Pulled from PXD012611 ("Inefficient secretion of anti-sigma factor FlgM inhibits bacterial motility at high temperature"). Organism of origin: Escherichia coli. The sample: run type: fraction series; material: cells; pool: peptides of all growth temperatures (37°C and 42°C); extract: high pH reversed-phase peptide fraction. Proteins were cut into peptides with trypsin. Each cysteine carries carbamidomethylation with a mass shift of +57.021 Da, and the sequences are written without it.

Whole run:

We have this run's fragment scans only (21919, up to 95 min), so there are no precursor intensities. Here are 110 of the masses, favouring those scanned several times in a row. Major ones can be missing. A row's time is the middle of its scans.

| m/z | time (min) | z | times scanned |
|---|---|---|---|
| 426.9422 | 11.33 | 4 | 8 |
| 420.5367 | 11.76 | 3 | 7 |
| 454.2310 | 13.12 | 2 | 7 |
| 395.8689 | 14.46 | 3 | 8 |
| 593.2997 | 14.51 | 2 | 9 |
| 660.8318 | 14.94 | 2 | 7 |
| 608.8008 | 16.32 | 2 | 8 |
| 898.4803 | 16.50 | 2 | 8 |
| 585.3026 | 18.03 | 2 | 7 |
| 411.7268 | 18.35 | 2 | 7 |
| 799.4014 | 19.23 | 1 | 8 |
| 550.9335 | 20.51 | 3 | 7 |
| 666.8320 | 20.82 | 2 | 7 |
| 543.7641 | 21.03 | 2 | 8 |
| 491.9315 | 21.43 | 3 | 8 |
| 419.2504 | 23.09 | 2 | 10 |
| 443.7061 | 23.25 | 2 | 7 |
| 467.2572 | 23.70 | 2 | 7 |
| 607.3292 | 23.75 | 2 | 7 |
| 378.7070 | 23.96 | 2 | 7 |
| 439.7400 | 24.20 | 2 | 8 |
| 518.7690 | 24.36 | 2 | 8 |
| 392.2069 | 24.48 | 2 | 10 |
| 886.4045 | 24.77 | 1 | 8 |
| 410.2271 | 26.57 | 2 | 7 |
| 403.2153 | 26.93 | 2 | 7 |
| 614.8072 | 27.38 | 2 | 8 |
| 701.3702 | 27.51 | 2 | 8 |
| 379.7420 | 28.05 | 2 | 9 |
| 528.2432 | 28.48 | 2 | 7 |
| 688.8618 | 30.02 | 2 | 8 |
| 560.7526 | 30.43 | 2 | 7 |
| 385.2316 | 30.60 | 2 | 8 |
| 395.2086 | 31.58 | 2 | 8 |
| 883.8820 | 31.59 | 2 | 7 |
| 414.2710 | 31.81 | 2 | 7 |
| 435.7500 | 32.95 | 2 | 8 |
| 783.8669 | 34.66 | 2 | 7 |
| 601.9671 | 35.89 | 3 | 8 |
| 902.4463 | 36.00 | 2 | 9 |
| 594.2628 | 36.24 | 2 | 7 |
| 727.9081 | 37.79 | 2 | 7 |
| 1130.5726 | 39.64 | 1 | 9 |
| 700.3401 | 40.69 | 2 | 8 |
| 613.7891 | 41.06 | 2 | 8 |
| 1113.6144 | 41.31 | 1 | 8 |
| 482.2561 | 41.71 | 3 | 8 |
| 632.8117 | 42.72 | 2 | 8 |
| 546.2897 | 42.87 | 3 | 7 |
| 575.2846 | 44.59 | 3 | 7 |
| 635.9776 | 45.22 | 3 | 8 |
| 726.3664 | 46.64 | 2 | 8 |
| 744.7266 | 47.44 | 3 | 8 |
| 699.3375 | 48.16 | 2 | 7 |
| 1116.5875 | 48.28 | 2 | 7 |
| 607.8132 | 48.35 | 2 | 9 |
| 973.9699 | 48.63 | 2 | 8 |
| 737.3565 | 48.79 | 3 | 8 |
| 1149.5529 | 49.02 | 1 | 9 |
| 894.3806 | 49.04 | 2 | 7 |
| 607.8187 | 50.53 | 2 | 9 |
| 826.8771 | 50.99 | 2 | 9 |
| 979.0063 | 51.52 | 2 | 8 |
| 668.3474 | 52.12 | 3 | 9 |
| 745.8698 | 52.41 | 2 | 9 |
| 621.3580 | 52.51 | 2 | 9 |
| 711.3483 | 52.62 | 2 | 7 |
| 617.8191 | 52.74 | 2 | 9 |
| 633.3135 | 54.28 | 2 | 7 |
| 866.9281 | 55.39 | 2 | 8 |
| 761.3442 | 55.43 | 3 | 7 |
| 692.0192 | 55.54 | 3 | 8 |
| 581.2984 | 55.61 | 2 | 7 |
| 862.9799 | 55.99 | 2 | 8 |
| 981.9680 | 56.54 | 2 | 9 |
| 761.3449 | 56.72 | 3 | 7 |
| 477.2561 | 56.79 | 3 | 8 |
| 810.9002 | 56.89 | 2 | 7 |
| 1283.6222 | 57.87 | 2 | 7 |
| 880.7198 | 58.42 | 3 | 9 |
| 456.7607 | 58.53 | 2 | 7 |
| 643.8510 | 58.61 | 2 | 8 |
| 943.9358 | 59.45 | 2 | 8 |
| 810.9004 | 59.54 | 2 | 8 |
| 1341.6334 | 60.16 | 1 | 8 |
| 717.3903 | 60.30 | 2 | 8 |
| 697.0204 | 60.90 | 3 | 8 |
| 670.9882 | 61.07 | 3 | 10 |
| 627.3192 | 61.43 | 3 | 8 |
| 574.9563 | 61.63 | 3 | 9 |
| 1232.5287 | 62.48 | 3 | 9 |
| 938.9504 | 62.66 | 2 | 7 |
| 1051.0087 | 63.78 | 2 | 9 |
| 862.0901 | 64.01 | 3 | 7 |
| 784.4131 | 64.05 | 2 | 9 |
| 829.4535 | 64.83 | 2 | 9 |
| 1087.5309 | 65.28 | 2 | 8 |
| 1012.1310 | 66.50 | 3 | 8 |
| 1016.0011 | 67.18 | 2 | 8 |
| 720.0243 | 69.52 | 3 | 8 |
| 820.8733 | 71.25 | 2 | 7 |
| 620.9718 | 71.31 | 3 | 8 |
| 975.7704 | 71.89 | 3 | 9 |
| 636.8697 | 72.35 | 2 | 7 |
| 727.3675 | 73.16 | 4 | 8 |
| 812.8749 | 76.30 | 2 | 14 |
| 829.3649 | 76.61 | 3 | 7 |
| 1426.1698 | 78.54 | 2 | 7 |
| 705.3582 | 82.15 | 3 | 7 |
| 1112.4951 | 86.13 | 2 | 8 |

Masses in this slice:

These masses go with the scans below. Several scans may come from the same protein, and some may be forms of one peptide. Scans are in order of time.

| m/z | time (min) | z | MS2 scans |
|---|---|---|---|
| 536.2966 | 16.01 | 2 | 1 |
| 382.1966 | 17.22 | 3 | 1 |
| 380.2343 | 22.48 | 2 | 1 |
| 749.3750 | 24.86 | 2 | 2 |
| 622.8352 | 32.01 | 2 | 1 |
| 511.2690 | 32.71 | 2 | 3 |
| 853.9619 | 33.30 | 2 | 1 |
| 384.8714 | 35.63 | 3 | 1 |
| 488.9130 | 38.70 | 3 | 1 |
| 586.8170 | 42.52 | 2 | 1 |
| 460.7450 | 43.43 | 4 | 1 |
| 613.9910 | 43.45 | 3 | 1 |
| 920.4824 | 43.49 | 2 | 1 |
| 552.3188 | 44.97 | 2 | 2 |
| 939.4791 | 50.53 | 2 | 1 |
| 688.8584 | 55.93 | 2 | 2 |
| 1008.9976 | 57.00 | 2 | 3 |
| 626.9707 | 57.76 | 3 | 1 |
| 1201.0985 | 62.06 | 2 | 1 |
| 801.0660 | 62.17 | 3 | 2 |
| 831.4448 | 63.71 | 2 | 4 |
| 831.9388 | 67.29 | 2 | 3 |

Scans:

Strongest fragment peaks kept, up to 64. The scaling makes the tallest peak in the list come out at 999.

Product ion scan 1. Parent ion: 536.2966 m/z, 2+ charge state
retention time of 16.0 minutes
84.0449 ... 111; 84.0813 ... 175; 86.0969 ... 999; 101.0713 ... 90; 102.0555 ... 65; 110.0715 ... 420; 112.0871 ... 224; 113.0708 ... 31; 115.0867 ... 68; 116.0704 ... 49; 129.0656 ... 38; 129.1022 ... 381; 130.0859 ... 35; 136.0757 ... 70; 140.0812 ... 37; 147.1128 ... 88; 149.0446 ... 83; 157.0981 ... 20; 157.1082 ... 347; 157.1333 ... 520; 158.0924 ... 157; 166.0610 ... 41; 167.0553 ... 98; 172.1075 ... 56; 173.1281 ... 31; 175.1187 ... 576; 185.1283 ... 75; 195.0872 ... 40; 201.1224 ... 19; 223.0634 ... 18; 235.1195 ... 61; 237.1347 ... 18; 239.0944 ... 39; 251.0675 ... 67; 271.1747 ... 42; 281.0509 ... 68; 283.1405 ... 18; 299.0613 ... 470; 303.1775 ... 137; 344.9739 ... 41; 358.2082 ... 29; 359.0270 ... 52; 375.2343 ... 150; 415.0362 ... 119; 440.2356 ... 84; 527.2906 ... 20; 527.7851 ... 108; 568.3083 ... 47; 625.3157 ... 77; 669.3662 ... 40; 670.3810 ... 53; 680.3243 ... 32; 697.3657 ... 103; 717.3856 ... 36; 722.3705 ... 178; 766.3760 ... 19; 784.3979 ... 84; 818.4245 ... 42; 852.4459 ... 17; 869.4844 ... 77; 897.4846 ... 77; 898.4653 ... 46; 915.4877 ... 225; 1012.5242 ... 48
Best hit: RPTGGVESLR
Conf.: very strong
From: Phosphoenolpyruvate carboxylase (ppc, Q8X743)
Fragment ions:
* 84.0449 = immonium E-H2O
* 86.0969 = immonium L/I
* 102.0555 = immonium E
* 112.0871 = immonium R-NH3
* 157.1082 = y_1-H2O
* 158.0924 = y_1-NH3
* 175.1187 = y_1
* 237.1347 = b_2-NH3
* 271.1747 = y_2-NH3
* 358.2082 = y_3-NH3
* 375.2343 = y_3
* 440.2356 = b_9-H2O++
* 527.2906 = precursor-H2O++
* 527.7851 = precursor-NH3++
* 669.3662 = a_7
* 680.3243 = b_7-NH3
* 697.3657 = b_7
* 717.3856 = y_7
* 766.3760 = b_8-H2O
* 784.3979 = b_8
* 818.4245 = y_8
* 869.4844 = a_9
* 897.4846 = b_9
* 898.4653 = y_9-NH3
* 915.4877 = y_9

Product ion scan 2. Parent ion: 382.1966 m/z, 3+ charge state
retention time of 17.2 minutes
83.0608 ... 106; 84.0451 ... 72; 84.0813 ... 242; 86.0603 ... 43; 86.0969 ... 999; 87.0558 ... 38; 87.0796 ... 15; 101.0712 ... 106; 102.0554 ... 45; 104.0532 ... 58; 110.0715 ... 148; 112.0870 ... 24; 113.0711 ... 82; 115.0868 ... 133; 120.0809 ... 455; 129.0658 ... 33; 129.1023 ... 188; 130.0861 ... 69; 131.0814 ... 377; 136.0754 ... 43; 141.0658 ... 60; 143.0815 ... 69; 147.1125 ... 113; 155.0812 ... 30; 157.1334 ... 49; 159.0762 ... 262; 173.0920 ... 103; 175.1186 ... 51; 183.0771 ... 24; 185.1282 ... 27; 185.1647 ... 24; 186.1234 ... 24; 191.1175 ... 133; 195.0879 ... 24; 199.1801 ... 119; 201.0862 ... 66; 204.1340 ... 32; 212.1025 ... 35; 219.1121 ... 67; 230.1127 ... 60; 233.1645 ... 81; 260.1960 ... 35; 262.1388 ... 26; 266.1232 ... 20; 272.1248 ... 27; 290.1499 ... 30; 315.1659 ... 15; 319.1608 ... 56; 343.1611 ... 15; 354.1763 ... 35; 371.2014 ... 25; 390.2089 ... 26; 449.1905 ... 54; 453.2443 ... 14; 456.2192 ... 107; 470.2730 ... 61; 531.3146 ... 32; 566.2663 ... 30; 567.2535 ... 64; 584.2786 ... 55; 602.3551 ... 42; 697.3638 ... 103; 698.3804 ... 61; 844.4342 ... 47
Best hit: ASAAFIQHGDK
Conf.: very strong
From: Purine nucleoside phosphorylase YfiH (yfiH, P33644)
Fragment ions:
* 84.0451 = immonium Q-NH3
* 84.0813 = immonium K-NH3
* 86.0969 = immonium L/I
* 101.0712 = immonium Q
* 110.0715 = immonium H
* 115.0868 = int AA-CO
* 120.0809 = immonium F
* 129.1023 = y_1-H2O
* 130.0861 = y_1-NH3
* 131.0814 = a_2
* 141.0658 = b_2-H2O
* 143.0815 = int AA
* 147.1125 = y_1
* 159.0762 = b_2
* 191.1175 = int AF-CO
* 195.0879 = int HG
* 212.1025 = b_3-H2O
* 219.1121 = int AF
* 230.1127 = b_3
* 262.1388 = y_2
* 266.1232 = int QH
* 290.1499 = int AAF
* 319.1608 = y_3
* 456.2192 = y_4
* 566.2663 = y_5-H2O
* 567.2535 = y_5-NH3
* 584.2786 = y_5
* 697.3638 = y_6
* 844.4342 = y_7

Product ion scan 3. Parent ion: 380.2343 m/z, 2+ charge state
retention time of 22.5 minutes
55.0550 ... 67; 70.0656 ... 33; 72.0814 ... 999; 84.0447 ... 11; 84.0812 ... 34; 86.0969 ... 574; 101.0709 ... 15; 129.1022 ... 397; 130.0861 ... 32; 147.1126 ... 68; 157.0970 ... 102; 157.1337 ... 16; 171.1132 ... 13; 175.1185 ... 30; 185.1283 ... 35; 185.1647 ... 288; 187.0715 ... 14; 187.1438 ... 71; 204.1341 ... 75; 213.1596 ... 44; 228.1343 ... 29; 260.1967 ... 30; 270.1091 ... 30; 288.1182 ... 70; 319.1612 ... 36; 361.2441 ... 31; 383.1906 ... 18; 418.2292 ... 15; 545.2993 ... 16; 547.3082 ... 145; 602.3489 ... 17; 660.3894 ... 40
Best hit: VLGETIK
Conf.: very strong
From: Phosphoenolpyruvate carboxylase (ppc, Q8X743)
Fragment ions:
* 72.0814 = immonium V
* 84.0447 = immonium E-H2O
* 84.0812 = immonium K-NH3
* 86.0969 = immonium L/I
* 129.1022 = y_1-H2O
* 130.0861 = y_1-NH3
* 147.1126 = y_1
* 171.1132 = int LG
* 185.1647 = a_2
* 187.0715 = int GE
* 213.1596 = b_2
* 260.1967 = y_2
* 270.1091 = int GET-H2O
* 288.1182 = int GET
* 361.2441 = y_3
* 547.3082 = y_5
* 660.3894 = y_6
Probably co-isolated: GVALVDGK (2+), giving b_2 157.0970, y_2 204.1341, b_3 228.1343, y_3 319.1612, y_4 418.2292, y_6 602.3489

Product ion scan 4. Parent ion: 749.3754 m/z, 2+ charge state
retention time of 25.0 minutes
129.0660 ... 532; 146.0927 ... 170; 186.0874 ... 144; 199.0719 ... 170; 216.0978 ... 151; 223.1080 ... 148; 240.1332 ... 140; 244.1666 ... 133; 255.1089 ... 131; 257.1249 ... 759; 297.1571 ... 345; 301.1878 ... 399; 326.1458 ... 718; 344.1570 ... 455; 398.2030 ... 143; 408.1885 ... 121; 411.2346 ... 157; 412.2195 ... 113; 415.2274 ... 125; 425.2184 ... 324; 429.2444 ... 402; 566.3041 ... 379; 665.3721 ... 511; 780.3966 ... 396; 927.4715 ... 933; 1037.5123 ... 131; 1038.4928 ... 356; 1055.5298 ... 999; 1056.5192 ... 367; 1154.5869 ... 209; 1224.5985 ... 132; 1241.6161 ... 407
Best hit: AGQSVQFDVHQGPK
Conf.: very strong
From: Cold shock-like protein CspD (cspD, P0A970)
Fragment ions:
* 129.0660 = b_2
* 186.0874 = int GQ
* 216.0978 = int QS
* 244.1666 = y_2
* 257.1249 = b_3
* 301.1878 = y_3
* 326.1458 = b_4-H2O
* 344.1570 = b_4
* 411.2346 = y_4-H2O
* 412.2195 = y_4-NH3
* 425.2184 = b_5-H2O
* 429.2444 = y_4
* 566.3041 = y_5
* 665.3721 = y_6
* 780.3966 = y_7
* 927.4715 = y_8
* 1037.5123 = y_9-H2O
* 1038.4928 = y_9-NH3
* 1055.5298 = y_9
* 1154.5869 = y_10
* 1224.5985 = y_11-NH3
* 1241.6161 = y_11

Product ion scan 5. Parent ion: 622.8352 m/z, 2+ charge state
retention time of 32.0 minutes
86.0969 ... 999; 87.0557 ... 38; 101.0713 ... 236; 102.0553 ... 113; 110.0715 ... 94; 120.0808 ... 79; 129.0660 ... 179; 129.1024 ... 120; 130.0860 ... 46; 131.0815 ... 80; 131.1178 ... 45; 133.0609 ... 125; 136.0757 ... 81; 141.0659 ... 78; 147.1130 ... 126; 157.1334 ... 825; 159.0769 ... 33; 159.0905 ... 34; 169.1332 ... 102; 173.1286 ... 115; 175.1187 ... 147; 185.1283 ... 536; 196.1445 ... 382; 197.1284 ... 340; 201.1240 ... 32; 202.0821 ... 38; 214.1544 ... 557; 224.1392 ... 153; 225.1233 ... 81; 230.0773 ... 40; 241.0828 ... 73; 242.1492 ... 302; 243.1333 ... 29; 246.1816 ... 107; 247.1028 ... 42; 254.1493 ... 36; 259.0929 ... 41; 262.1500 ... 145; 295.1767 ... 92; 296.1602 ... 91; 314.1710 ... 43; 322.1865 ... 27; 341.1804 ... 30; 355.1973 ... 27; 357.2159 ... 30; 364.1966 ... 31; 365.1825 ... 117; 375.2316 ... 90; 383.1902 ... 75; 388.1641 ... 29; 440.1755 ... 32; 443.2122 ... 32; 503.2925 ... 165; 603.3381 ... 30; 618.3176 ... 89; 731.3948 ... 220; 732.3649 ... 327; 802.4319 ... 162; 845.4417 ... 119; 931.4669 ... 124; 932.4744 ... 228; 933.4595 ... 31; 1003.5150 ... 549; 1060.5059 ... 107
Best hit: QIASLNDQISR
Conf.: very strong
From: Flagellar hook-associated protein 1 (flgK, P33235)
Fragment ions:
* 86.0969 = immonium L/I
* 87.0557 = immonium N
* 101.0713 = a_1
* 131.0815 = int AS-CO
* 141.0659 = int AS-H2O
* 157.1334 = int IA-CO
* 159.0769 = int AS
* 173.1286 = int SL-CO
* 175.1187 = y_1
* 185.1283 = int IA
* 201.1240 = int SL
* 202.0821 = int ND-CO
* 214.1544 = a_2
* 224.1392 = b_2-H2O
* 225.1233 = b_2-NH3
* 230.0773 = int ND
* 242.1492 = b_2
* 262.1500 = y_2
* 295.1767 = b_3-H2O
* 296.1602 = b_3-NH3
* 375.2316 = y_3
* 383.1902 = b_4-NH3
* 503.2925 = y_4
* 618.3176 = y_5
* 732.3649 = y_6
* 845.4417 = y_7
* 932.4744 = y_8
* 1003.5150 = y_9

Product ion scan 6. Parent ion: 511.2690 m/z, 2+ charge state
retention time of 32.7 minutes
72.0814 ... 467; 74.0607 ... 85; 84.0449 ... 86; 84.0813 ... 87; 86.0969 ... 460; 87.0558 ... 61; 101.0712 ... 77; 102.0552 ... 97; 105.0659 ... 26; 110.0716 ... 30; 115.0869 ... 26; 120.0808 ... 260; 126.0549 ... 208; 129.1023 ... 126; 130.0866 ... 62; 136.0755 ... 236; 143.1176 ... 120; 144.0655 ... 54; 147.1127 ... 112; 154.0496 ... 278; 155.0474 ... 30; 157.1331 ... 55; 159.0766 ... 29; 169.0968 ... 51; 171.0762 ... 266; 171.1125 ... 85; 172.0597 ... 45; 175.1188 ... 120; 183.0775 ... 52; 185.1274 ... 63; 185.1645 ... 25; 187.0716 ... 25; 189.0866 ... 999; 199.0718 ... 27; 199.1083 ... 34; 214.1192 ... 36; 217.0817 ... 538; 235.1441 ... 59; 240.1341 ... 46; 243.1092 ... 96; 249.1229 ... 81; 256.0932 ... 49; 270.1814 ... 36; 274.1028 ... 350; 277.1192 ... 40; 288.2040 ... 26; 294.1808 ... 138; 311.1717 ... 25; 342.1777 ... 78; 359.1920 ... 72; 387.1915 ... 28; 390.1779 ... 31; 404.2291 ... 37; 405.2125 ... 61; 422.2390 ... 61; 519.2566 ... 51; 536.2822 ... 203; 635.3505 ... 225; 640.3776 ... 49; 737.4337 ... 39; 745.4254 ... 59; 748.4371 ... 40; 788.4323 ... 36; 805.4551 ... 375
Best hit: SEGLVNQFK
Conf.: very strong
From: Flagellar hook-associated protein 1 (flgK, P33235)
Fragment ions:
* 72.0814 = immonium V
* 84.0449 = immonium E-H2O
* 84.0813 = immonium K-NH3
* 86.0969 = immonium L/I
* 87.0558 = immonium N
* 101.0712 = immonium Q
* 102.0552 = immonium E
* 120.0808 = immonium F
* 129.1023 = y_1-H2O
* 130.0866 = y_1-NH3
* 143.1176 = int GL-CO
* 147.1127 = y_1
* 159.0766 = int EG-CO
* 171.1125 = int GL
* 187.0716 = int EG
* 189.0866 = a_2
* 199.0718 = b_2-H2O
* 214.1192 = int VN
* 217.0817 = b_2
* 243.1092 = int NQ
* 256.0932 = b_3-H2O
* 270.1814 = int GLV
* 274.1028 = b_3
* 294.1808 = y_2
* 342.1777 = int VNQ
* 359.1920 = a_4
* 387.1915 = b_4
* 390.1779 = int NQF
* 404.2291 = y_3-H2O
* 405.2125 = y_3-NH3
* 422.2390 = y_3
* 519.2566 = y_4-NH3
* 536.2822 = y_4
* 635.3505 = y_5
* 748.4371 = y_6
* 788.4323 = y_7-NH3
* 805.4551 = y_7

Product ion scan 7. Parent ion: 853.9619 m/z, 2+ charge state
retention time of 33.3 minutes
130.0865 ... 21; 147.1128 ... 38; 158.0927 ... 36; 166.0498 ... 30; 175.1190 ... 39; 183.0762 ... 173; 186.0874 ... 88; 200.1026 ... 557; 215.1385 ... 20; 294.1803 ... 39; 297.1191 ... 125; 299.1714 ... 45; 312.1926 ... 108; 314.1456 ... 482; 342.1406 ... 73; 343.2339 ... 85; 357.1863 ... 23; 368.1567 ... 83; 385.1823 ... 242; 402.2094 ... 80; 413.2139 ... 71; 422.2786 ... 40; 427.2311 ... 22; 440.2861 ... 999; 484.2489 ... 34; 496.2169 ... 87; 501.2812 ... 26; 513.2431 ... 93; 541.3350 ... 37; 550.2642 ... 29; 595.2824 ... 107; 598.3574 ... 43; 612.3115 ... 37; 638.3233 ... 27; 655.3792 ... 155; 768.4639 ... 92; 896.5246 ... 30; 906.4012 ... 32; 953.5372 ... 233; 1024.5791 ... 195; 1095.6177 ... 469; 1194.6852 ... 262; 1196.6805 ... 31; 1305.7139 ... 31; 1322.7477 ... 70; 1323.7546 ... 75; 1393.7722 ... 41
Best hit: AQNAQVAAGQLGGTPPVK
Conf.: very strong
From: Multidrug efflux pump subunit AcrB (acrB, P31224)
Fragment ions:
* 130.0865 = y_1-NH3
* 147.1128 = y_1
* 158.0927 = int NA-CO
* 183.0762 = b_2-NH3
* 186.0874 = int NA
* 200.1026 = b_2
* 294.1803 = int PPV
* 297.1191 = b_3-NH3
* 299.1714 = int AQV
* 314.1456 = b_3
* 343.2339 = y_3
* 357.1863 = a_4
* 368.1567 = b_4-NH3
* 385.1823 = b_4
* 413.2139 = int NAQV
* 422.2786 = y_4-H2O
* 440.2861 = y_4
* 496.2169 = b_5-NH3
* 513.2431 = b_5
* 541.3350 = y_5
* 595.2824 = b_6-NH3
* 598.3574 = y_6
* 612.3115 = b_6
* 655.3792 = y_7
* 768.4639 = y_8
* 896.5246 = y_9
* 953.5372 = y_10
* 1024.5791 = y_11
* 1095.6177 = y_12
* 1194.6852 = y_13
* 1305.7139 = y_14-NH3
* 1322.7477 = y_14
* 1323.7546 = y_14 M+1
* 1393.7722 = y_15

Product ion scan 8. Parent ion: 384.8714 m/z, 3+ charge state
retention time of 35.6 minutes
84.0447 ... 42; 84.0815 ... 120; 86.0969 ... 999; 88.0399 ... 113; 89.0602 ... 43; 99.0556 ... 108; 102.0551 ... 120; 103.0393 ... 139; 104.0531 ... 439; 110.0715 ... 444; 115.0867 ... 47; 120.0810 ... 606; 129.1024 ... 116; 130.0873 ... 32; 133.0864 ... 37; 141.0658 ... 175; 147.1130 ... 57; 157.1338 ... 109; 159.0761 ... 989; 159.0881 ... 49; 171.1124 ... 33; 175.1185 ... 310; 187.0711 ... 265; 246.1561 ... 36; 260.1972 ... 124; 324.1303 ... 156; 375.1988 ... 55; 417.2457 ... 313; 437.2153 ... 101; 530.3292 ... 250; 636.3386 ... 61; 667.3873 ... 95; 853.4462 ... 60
Best hit: DALGEHILER
Conf.: very strong
From: Phosphoenolpyruvate carboxylase (ppc, Q8X743)
Fragment ions:
* 84.0447 = immonium E-H2O
* 86.0969 = immonium L/I
* 88.0399 = a_1
* 102.0551 = immonium E
* 110.0715 = immonium H
* 159.0761 = a_2
* 171.1124 = int LG
* 175.1185 = y_1
* 187.0711 = b_2
* 324.1303 = int GEH
* 417.2457 = y_3
* 437.2153 = int LGEH
* 530.3292 = y_4
* 667.3873 = y_5
* 853.4462 = y_7

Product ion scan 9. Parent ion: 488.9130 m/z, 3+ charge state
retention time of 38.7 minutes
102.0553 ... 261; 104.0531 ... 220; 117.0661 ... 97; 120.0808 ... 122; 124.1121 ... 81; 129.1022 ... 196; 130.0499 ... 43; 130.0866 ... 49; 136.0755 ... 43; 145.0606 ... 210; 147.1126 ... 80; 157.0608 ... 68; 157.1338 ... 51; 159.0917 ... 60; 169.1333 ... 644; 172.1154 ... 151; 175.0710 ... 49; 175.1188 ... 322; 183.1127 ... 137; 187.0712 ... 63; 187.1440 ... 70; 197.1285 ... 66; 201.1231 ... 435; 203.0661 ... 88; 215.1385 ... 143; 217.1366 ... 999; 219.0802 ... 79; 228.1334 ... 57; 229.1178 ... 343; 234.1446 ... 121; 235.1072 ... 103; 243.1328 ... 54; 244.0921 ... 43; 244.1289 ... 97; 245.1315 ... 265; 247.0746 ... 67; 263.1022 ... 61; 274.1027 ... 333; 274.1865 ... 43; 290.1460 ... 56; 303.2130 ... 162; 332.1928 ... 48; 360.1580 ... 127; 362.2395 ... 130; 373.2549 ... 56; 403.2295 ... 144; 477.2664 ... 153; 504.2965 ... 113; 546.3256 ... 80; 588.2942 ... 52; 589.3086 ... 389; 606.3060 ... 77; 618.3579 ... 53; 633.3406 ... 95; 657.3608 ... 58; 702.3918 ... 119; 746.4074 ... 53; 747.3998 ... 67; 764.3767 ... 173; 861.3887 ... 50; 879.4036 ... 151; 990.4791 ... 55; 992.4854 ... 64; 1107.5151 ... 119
Best hit: not identified

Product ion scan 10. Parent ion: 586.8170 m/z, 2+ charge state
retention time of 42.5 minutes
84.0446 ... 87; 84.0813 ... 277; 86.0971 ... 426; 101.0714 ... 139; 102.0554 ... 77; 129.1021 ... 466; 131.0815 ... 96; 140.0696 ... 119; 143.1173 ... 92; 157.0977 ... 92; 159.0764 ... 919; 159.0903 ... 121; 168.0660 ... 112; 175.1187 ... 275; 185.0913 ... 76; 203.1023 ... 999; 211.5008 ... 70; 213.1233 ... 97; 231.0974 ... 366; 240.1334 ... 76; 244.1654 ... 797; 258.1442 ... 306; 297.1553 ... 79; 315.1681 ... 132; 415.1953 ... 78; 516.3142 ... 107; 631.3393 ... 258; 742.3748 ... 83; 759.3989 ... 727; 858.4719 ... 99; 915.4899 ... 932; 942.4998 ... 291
Best hit: TGVGVQDVLER
Conf.: very strong
From: Elongation factor 4 (lepA, P60787)
Fragment ions:
* 84.0446 = immonium E-H2O
* 86.0971 = immonium L/I
* 101.0714 = immonium Q
* 102.0554 = immonium E
* 129.1021 = int GV-CO
* 131.0815 = a_2
* 157.0977 = int GV
* 159.0764 = b_2
* 175.1187 = y_1
* 240.1334 = b_3-H2O
* 258.1442 = b_3
* 297.1553 = b_4-H2O
* 315.1681 = b_4
* 516.3142 = y_4
* 631.3393 = y_5
* 742.3748 = y_6-NH3
* 759.3989 = y_6
* 858.4719 = y_7
* 915.4899 = y_8

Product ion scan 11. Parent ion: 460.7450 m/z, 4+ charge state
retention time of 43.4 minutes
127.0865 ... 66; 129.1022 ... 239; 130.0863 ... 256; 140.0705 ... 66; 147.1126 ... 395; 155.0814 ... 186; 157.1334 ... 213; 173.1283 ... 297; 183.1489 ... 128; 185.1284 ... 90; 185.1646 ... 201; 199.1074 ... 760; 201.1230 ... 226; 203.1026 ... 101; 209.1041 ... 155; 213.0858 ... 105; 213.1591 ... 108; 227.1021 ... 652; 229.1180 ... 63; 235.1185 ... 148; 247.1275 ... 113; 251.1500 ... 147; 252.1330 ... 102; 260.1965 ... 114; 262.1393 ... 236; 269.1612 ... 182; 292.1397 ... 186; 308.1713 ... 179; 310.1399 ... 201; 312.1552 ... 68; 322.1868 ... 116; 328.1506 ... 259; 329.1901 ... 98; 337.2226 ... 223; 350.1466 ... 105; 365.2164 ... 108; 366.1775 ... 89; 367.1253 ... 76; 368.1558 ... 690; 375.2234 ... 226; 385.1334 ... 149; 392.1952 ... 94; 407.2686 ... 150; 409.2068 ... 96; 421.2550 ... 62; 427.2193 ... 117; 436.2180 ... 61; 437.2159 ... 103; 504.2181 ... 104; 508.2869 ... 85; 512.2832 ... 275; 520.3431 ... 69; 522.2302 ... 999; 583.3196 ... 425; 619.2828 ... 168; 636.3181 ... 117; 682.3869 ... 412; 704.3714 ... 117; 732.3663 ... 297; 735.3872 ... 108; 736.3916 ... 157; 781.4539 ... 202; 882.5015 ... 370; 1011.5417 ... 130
Best hit: TEHPGPLPETVVAHLDK
Conf.: very strong
From: S-adenosylmethionine decarboxylase proenzyme (speD, P0A7F7)
Fragment ions:
* 127.0865 = int PG-CO
* 129.1022 = y_1-H2O
* 130.0863 = y_1-NH3
* 147.1126 = y_1
* 155.0814 = int PG
* 173.1283 = int TV-CO
* 199.1074 = int PE-CO
* 201.1230 = int TV
* 203.1026 = a_2
* 209.1041 = int AH
* 213.0858 = b_2-H2O
* 227.1021 = int PE
* 229.1180 = int LD
* 235.1185 = int HP
* 251.1500 = int HL
* 252.1330 = int PGP
* 262.1393 = y_2
* 292.1397 = int HPG
* 308.1713 = int VAH
* 310.1399 = int PET-H2O
* 322.1868 = int AHL
* 328.1506 = int PET
* 350.1466 = b_3-H2O
* 365.2164 = int PGPL
* 366.1775 = int HLD
* 368.1558 = b_3
* 375.2234 = y_3
* 421.2550 = int VAHL
* 427.2193 = int PETV
* 437.2159 = int AHLD
* 504.2181 = b_5-H2O
* 512.2832 = y_4
* 522.2302 = b_5
* 583.3196 = y_5
* 619.2828 = b_6
* 682.3869 = y_6
* 704.3714 = a_7
* 732.3663 = b_7
* 781.4539 = y_7
* 882.5015 = y_8
* 1011.5417 = y_9

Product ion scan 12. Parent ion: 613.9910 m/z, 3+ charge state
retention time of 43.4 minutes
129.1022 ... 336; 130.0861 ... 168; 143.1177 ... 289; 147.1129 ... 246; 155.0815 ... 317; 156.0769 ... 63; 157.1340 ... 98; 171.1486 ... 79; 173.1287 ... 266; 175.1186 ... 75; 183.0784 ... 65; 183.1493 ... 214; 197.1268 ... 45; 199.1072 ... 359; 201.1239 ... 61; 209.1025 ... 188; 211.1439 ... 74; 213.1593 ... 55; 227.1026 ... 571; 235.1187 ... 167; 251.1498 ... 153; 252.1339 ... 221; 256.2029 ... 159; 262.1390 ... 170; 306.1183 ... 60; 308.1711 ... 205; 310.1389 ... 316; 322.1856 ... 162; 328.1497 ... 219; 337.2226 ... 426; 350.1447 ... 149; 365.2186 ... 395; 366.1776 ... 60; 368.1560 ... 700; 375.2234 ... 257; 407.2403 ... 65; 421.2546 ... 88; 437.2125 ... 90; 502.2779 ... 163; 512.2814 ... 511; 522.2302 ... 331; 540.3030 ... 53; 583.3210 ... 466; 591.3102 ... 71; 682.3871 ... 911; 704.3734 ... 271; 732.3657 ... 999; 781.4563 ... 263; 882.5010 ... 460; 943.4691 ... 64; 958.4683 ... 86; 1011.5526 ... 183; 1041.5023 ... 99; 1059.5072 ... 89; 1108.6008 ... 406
Same neutral mass as scan 11, at another charge and at about the same time. The peaks in common include scan 11's y_2, y_3, y_4, y_5, y_6, y_7, y_8 and y_9.
Best hit: TEHPGPLPETVVAHLDK
Conf.: very strong
From: S-adenosylmethionine decarboxylase proenzyme (speD, P0A7F7)
Fragment ions:
* 129.1022 = y_1-H2O
* 130.0861 = y_1-NH3
* 147.1129 = y_1
* 155.0815 = int PG
* 173.1287 = int TV-CO
* 183.1493 = int PL-CO
* 199.1072 = int PE-CO
* 201.1239 = int TV
* 209.1025 = int AH
* 211.1439 = int PL
* 227.1026 = int PE
* 235.1187 = int HP
* 251.1498 = int HL
* 252.1339 = int PGP
* 262.1390 = y_2
* 308.1711 = int VAH
* 310.1389 = int PET-H2O
* 322.1856 = int AHL
* 328.1497 = int PET
* 350.1447 = b_3-H2O
* 365.2186 = int PGPL
* 366.1776 = int HLD
* 368.1560 = b_3
* 375.2234 = y_3
* 407.2403 = int VVAH
* 421.2546 = int VAHL
* 437.2125 = int AHLD
* 512.2814 = y_4
* 522.2302 = b_5
* 583.3210 = y_5
* 591.3102 = int PGPLPE
* 682.3871 = y_6
* 704.3734 = a_7
* 732.3657 = b_7
* 781.4563 = y_7
* 882.5010 = y_8
* 958.4683 = b_9
* 1011.5526 = y_9
* 1041.5023 = b_10-H2O
* 1059.5072 = b_10
* 1108.6008 = y_10

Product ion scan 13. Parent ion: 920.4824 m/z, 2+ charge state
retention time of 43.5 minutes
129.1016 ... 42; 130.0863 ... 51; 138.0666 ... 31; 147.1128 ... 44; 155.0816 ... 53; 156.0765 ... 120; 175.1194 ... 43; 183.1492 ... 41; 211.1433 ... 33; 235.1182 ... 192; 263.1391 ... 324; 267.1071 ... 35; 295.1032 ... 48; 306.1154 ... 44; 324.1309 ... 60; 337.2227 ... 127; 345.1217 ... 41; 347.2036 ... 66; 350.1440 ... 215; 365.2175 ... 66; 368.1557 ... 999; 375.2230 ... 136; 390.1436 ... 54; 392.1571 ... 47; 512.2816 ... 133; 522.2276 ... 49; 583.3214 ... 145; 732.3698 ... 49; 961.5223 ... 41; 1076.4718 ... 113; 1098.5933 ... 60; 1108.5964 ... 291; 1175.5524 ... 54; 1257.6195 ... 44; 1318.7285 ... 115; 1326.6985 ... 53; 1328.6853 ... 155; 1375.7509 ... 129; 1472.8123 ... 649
The same neutral mass as scan 11, in a different charge state and at about the same time. The peaks in common include that scan's b_3, b_5, b_7, y_1, y_3, y_4 and y_5.
Best hit: TEHPGPLPETVVAHLDK
Conf.: very strong
From: S-adenosylmethionine decarboxylase proenzyme (speD, P0A7F7)
Fragment ions:
* 129.1016 = y_1-H2O
* 130.0863 = y_1-NH3
* 147.1128 = y_1
* 155.0816 = int PG
* 183.1492 = int PL-CO
* 211.1433 = int PL
* 235.1182 = int HP
* 267.1071 = int EH
* 350.1440 = b_3-H2O
* 365.2175 = int PGPL
* 368.1557 = b_3
* 375.2230 = y_3
* 512.2816 = y_4
* 522.2276 = b_5
* 583.3214 = y_5
* 732.3698 = b_7
* 1108.5964 = y_10
* 1318.7285 = y_12
* 1328.6853 = b_13
* 1375.7509 = y_13
* 1472.8123 = y_14

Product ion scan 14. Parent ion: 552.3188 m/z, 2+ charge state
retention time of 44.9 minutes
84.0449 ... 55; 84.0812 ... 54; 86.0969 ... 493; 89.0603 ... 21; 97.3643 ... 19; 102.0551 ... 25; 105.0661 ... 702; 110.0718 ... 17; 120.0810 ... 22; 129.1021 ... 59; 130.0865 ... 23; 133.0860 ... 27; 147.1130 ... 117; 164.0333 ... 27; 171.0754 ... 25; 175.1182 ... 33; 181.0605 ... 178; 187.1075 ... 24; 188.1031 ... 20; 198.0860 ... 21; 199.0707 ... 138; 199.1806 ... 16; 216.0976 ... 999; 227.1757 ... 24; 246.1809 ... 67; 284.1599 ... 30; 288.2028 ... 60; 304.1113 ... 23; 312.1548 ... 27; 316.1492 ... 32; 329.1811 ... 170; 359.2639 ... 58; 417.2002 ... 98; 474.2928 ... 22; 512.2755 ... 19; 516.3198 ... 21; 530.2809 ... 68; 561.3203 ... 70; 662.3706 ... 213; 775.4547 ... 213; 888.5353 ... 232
Best hit: SQLLTSDLVK
Conf.: very strong
From: Outer membrane lipoprotein DolP (dolP, P64598)
Fragment ions:
* 84.0449 = immonium Q-NH3
* 84.0812 = immonium K-NH3
* 86.0969 = immonium L/I
* 129.1021 = y_1-H2O
* 130.0865 = y_1-NH3
* 147.1130 = y_1
* 188.1031 = a_2
* 198.0860 = b_2-H2O
* 199.0707 = b_2-NH3
* 199.1806 = int LL-CO
* 216.0976 = b_2
* 227.1757 = int LL
* 246.1809 = y_2
* 304.1113 = int TSD
* 312.1548 = b_3-NH3
* 316.1492 = int SDL
* 329.1811 = b_3
* 359.2639 = y_3
* 417.2002 = int LTSD
* 474.2928 = y_4
* 561.3203 = y_5
* 662.3706 = y_6
* 775.4547 = y_7
* 888.5353 = y_8

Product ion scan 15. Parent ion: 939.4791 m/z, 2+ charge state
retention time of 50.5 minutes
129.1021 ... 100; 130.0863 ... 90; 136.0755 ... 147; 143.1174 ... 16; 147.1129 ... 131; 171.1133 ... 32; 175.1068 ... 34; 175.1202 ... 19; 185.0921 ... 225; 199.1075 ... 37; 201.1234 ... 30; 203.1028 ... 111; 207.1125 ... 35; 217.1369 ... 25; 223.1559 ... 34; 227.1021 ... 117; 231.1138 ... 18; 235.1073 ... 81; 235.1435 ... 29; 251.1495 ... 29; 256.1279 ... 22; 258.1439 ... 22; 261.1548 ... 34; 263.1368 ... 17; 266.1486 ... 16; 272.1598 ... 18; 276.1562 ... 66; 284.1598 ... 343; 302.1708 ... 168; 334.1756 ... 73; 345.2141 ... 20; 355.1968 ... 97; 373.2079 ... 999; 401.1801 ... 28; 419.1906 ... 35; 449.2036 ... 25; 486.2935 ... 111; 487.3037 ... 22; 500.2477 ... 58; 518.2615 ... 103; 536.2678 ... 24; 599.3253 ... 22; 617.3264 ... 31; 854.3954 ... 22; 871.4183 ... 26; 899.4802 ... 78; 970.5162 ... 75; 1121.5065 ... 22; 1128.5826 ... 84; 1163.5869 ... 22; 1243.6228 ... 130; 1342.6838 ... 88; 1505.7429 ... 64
Best hit: TTVAYVDGTAGNIEIPEK
Conf.: very strong
From: Flagellar hook-associated protein 1 (flgK, P33235)
Fragment ions:
* 129.1021 = y_1-H2O
* 130.0863 = y_1-NH3
* 136.0755 = immonium Y
* 143.1174 = int VA-CO
* 147.1129 = y_1
* 171.1133 = int VA
* 175.1068 = a_2
* 185.0921 = b_2-H2O
* 199.1075 = int PE-CO
* 201.1234 = int TV
* 203.1028 = b_2
* 207.1125 = int AY-CO
* 227.1021 = int PE
* 235.1073 = int AY
* 235.1435 = int YV-CO
* 258.1439 = y_2-H2O
* 263.1368 = int YV
* 272.1598 = int TVA
* 276.1562 = y_2
* 284.1598 = b_3-H2O
* 302.1708 = b_3
* 334.1756 = int VAY
* 345.2141 = a_4
* 355.1968 = b_4-H2O
* 373.2079 = b_4
* 449.2036 = int AYVD
* 486.2935 = y_4
* 518.2615 = b_5-H2O
* 536.2678 = b_5
* 617.3264 = b_6-H2O
* 899.4802 = y_8
* 970.5162 = y_9
* 1128.5826 = y_11
* 1243.6228 = y_12
* 1342.6838 = y_13
* 1505.7429 = b_15

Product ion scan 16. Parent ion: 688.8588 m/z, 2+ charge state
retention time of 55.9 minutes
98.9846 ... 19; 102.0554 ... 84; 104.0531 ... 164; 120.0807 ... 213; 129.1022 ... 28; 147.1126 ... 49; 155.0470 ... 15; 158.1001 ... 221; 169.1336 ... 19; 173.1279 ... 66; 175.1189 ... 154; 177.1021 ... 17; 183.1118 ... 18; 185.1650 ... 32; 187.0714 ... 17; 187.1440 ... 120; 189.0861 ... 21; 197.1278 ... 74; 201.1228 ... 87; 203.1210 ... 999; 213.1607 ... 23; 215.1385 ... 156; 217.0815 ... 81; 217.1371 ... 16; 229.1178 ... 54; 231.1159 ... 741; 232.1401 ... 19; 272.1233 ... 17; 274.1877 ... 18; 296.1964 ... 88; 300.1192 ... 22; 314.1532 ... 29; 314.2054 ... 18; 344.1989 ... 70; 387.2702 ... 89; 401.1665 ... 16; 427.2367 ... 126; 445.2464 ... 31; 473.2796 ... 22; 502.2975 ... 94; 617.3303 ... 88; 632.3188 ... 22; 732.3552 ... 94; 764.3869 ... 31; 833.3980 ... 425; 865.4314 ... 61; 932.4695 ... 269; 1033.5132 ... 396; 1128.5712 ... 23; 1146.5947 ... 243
Best hit: MVLTVTDDDLVR
Conf.: very strong
From: Diaminopimelate epimerase (dapF, P0A6K2)
Fragment ions:
* 104.0531 = immonium M
* 173.1279 = int TV-CO
* 175.1189 = y_1
* 183.1118 = int TV-H2O
* 185.1650 = int VL-CO
* 187.1440 = int LT-CO
* 189.0861 = int TD-CO
* 197.1278 = int LT-H2O
* 201.1228 = int TV
* 203.1210 = a_2
* 213.1607 = int VL
* 215.1385 = int LT
* 217.0815 = int TD
* 229.1178 = int DL
* 231.1159 = b_2
* 274.1877 = y_2
* 296.1964 = int VLT-H2O
* 314.2054 = int VLT
* 344.1989 = b_3
* 387.2702 = y_3
* 427.2367 = b_4-H2O
* 445.2464 = b_4
* 502.2975 = y_4
* 617.3303 = y_5
* 732.3552 = y_6
* 833.3980 = y_7
* 932.4695 = y_8
* 1033.5132 = y_9
* 1146.5947 = y_10

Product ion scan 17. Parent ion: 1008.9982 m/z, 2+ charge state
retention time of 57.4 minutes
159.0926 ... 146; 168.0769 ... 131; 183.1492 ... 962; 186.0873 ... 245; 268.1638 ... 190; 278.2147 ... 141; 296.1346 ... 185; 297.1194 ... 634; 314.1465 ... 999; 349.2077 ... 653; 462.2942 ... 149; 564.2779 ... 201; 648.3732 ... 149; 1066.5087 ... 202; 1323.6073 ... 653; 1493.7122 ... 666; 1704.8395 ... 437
Best hit: QGQPIGLGEASN(deam)DTWITTK
Conf.: strong
From: Outer membrane lipoprotein DolP (dolP, P64598)
Fragment ions:
* 159.0926 = immonium W
* 168.0769 = b_2-H2O
* 186.0873 = b_2
* 268.1638 = int PIG
* 296.1346 = b_3-H2O
* 297.1194 = b_3-NH3
* 314.1465 = b_3
* 349.2077 = y_3
* 462.2942 = y_4
* 564.2779 = b_6-NH3
* 648.3732 = y_5
* 1066.5087 = y_9
* 1323.6073 = y_12
* 1493.7122 = y_14

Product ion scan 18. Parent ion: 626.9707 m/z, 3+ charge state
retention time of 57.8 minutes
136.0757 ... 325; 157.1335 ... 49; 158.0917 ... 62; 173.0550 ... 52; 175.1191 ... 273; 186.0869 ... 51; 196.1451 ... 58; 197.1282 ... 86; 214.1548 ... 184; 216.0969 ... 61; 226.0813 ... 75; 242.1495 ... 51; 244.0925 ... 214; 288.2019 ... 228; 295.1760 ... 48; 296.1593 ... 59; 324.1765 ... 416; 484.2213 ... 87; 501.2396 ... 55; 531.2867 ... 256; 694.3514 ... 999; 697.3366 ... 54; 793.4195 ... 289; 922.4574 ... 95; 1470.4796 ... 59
Best hit: QIAMGVDGANEVYNEIR
Conf.: very strong
From: Outer membrane lipoprotein DolP (dolP, P64598)
Fragment ions:
* 136.0757 = immonium Y
* 158.0917 = y_1-NH3
* 173.0550 = int DG
* 175.1191 = y_1
* 186.0869 = int AN
* 214.1548 = a_2
* 216.0969 = int NE-CO
* 226.0813 = int NE-H2O
* 242.1495 = b_2
* 244.0925 = int NE
* 288.2019 = y_2
* 295.1760 = b_3-H2O
* 296.1593 = b_3-NH3
* 484.2213 = b_5-NH3
* 531.2867 = y_4
* 694.3514 = y_5
* 697.3366 = b_7-H2O
* 793.4195 = y_6
* 922.4574 = y_7

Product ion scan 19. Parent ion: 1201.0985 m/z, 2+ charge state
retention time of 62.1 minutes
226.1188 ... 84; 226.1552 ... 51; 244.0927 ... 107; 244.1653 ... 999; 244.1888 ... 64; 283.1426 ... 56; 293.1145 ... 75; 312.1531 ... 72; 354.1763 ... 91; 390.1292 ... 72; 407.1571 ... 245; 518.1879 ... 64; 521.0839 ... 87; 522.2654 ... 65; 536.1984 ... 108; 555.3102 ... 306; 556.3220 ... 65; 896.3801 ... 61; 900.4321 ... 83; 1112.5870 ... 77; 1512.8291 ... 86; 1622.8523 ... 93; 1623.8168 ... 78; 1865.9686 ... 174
Best hit: QDYEPQGASVTILVSEEPVDPK
Conf.: strong
From: S-adenosylmethionine decarboxylase proenzyme (speD, P0A7F7)
Fragment ions:
* 226.1188 = int PQ
* 226.1552 = y_2-H2O
* 244.0927 = b_2
* 244.1653 = y_2
* 283.1426 = int PQG
* 293.1145 = int YE
* 312.1531 = int PVD
* 354.1763 = int PQGA
* 390.1292 = b_3-NH3
* 407.1571 = b_3
* 518.1879 = b_4-H2O
* 536.1984 = b_4
* 555.3102 = y_5
* 900.4321 = y_8
* 1112.5870 = y_10
* 1512.8291 = y_14
* 1622.8523 = y_16-H2O
* 1865.9686 = y_18

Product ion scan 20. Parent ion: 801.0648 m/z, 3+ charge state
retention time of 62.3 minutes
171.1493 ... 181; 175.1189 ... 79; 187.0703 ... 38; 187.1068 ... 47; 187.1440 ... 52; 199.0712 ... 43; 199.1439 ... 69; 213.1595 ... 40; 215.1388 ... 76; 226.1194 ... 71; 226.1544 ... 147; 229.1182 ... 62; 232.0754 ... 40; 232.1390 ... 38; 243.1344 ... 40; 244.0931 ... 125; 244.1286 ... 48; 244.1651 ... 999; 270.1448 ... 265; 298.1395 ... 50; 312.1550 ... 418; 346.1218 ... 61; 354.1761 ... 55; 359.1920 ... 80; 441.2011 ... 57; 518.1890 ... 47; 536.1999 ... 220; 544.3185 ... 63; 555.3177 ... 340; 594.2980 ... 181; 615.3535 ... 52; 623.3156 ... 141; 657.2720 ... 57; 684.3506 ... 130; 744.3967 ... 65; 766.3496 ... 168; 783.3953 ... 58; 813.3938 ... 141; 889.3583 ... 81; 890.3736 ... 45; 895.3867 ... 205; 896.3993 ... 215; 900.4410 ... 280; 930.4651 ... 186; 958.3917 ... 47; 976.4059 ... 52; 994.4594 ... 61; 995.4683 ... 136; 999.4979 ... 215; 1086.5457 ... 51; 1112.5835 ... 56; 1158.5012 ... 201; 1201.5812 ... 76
The same neutral mass as scan 19, in a different charge state and at about the same time. Shared peaks include that scan's b_2, b_4, y_2, y_5, y_8 and y_10.
Best hit: QDYEPQGASVTILVSEEPVDPK
Conf.: very strong
From: S-adenosylmethionine decarboxylase proenzyme (speD, P0A7F7)
Fragment ions:
* 187.1068 = int SV
* 187.1440 = int TI-CO
* 213.1595 = int LV
* 215.1388 = int TI
* 226.1194 = int PQ
* 226.1544 = y_2-H2O
* 244.0931 = b_2
* 244.1651 = y_2
* 312.1550 = int PVD
* 346.1218 = int SEE
* 354.1761 = int PQGA
* 359.1920 = y_3
* 441.2011 = int EPVD
* 518.1890 = b_4-H2O
* 536.1999 = b_4
* 555.3177 = y_5
* 684.3506 = y_6
* 813.3938 = y_7
* 889.3583 = b_8
* 900.4410 = y_8
* 958.3917 = b_9-H2O
* 976.4059 = b_9
* 999.4979 = y_9
* 1112.5835 = y_10
* 1158.5012 = b_11-H2O
Probably co-isolated: ALQGEQGVVECAYVEGDGQYAR (3+), giving y_1 175.1189, y_5 594.2980, y_7 766.3496, b_8 783.3953, y_8 895.3867, y_9 994.4594

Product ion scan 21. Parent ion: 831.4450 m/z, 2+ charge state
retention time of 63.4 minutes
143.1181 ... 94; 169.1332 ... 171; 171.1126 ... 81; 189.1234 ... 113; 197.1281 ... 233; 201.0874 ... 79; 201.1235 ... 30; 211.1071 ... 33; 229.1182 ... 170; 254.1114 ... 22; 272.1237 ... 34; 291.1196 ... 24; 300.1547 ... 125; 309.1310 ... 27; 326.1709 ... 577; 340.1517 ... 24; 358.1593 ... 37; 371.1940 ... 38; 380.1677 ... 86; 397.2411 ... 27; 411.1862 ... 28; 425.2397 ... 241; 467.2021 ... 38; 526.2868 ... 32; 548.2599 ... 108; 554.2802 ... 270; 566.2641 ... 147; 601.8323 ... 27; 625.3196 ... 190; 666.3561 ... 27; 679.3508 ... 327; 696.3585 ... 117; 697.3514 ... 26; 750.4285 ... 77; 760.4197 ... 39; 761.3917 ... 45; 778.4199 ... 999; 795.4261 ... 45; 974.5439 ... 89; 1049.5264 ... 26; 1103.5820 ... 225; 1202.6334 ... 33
Best hit: GNHASVIVPVEVEAAVA
Conf.: very strong
From: Cold shock-like protein CspD (cspD, P0A970)
Fragment ions:
* 169.1332 = int VP-CO
* 171.1126 = y_2-H2O
* 189.1234 = y_2
* 197.1281 = int VP
* 201.0874 = int EA
* 201.1235 = int VE-CO
* 211.1071 = int VE-H2O
* 229.1182 = int VE
* 254.1114 = int EAA-H2O
* 272.1237 = int EAA
* 291.1196 = b_3-H2O
* 300.1547 = int VEA
* 309.1310 = b_3
* 326.1709 = int PVE
* 340.1517 = int EVE-H2O
* 358.1593 = int EVE
* 371.1940 = int VEAA
* 380.1677 = b_4
* 425.2397 = int VPVE
* 467.2021 = b_5
* 548.2599 = b_6-H2O
* 554.2802 = int PVEVE
* 566.2641 = b_6
* 601.8323 = b_12++
* 625.3196 = int PVEVEA
* 666.3561 = b_13++
* 679.3508 = b_7
* 750.4285 = a_8
* 760.4197 = b_8-H2O
* 761.3917 = b_8-NH3
* 778.4199 = b_8
* 974.5439 = b_10
* 1103.5820 = b_11

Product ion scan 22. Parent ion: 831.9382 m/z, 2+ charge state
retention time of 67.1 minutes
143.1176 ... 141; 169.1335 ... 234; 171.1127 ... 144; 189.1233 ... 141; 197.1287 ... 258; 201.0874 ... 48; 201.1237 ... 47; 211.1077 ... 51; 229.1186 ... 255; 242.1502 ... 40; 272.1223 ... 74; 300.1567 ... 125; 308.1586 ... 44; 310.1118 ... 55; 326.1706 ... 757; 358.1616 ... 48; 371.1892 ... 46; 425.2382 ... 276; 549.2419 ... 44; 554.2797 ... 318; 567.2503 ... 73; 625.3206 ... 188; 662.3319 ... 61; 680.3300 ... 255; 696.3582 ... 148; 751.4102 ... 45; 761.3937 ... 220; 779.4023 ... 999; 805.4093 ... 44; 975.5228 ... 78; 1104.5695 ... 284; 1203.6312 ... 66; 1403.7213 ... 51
Relative to scan 21, this peptide measures about 0.99 Da heavier. The peaks in common include that scan's y_2. Moved by the same mass: that scan's b_3 to 310.1118, b_6 to 567.2503, b_7 to 680.3300, b_8 to 779.4023, b_10 to 975.5228.
Best hit: GN(deam)HASVIVPVEVEAAVA
Conf.: strong
From: Cold shock-like protein CspD (cspD, P0A970)
Fragment ions:
* 169.1335 = int VP-CO
* 171.1127 = y_2-H2O
* 189.1233 = y_2
* 197.1287 = int VP
* 201.0874 = int EA
* 201.1237 = int VE-CO
* 211.1077 = int VE-H2O
* 229.1186 = int VE
* 242.1502 = y_3-H2O
* 272.1223 = int EAA
* 300.1567 = int VEA
* 308.1586 = int PVE-H2O
* 310.1118 = b_3
* 326.1706 = int PVE
* 358.1616 = int EVE
* 371.1892 = int VEAA
* 425.2382 = int VPVE
* 549.2419 = b_6-H2O
* 554.2797 = int PVEVE
* 567.2503 = b_6
* 625.3206 = int PVEVEA
* 662.3319 = b_7-H2O
* 680.3300 = b_7
* 751.4102 = a_8
* 761.3937 = b_8-H2O
* 779.4023 = b_8
* 975.5228 = b_10
* 1104.5695 = b_11
* 1203.6312 = b_12
* 1403.7213 = b_14

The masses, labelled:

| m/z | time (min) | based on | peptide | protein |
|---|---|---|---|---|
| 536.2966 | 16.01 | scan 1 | RPTGGVESLR | ppc |
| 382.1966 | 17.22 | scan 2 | ASAAFIQHGDK | yfiH |
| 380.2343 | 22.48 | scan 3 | VLGETIK | ppc |
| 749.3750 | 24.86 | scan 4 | AGQSVQFDVHQGPK | cspD |
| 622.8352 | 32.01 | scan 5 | QIASLNDQISR | flgK |
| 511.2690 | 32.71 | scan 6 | SEGLVNQFK | flgK |
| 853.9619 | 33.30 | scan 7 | AQNAQVAAGQLGGTPPVK | acrB |
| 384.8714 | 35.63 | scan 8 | DALGEHILER | ppc |
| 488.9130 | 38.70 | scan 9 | no label | - |
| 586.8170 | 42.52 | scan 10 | TGVGVQDVLER | lepA |
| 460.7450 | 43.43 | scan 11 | TEHPGPLPETVVAHLDK | speD |
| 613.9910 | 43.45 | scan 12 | TEHPGPLPETVVAHLDK | speD |
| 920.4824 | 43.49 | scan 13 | TEHPGPLPETVVAHLDK | speD |
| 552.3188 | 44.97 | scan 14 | SQLLTSDLVK | dolP |
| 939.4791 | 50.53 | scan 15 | TTVAYVDGTAGNIEIPEK | flgK |
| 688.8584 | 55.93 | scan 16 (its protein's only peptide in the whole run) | MVLTVTDDDLVR | dapF (rests on one peptide) |
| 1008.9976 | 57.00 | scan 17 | QGQPIGLGEASN(deam)DTWITTK | dolP |
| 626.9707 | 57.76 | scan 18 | QIAMGVDGANEVYNEIR | dolP |
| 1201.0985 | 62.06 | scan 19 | QDYEPQGASVTILVSEEPVDPK | speD |
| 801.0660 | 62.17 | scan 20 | QDYEPQGASVTILVSEEPVDPK | speD |
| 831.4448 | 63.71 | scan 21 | GNHASVIVPVEVEAAVA | cspD |
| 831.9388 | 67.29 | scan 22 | GN(deam)HASVIVPVEVEAAVA | cspD |

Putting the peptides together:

- Scans 1, 3 and 8: 3 peptides of Phosphoenolpyruvate carboxylase (ppc, Q8X743). These scans cover residues 18-34 and 704-713 of its 883 residues.
- Scans 4, 21 and 22: 2 peptides of Cold shock-like protein CspD (cspD, P0A970). These scans cover residues 44-74 of its 74 residues.
- Scans 5, 6 and 15: 3 peptides of Flagellar hook-associated protein 1 (flgK, P33235). These scans cover residues 137-145, 175-185 and 256-273 of its 547 residues.
- Scans 11, 12, 13, 19 and 20: 2 peptides of S-adenosylmethionine decarboxylase proenzyme (speD, P0A7F7). These scans cover residues 69-90 and 95-111 of its 264 residues.
- Scans 14, 17 and 18: 3 peptides of Outer membrane lipoprotein DolP (dolP, P64598). These scans cover residues 96-131 and 134-143 of its 191 residues.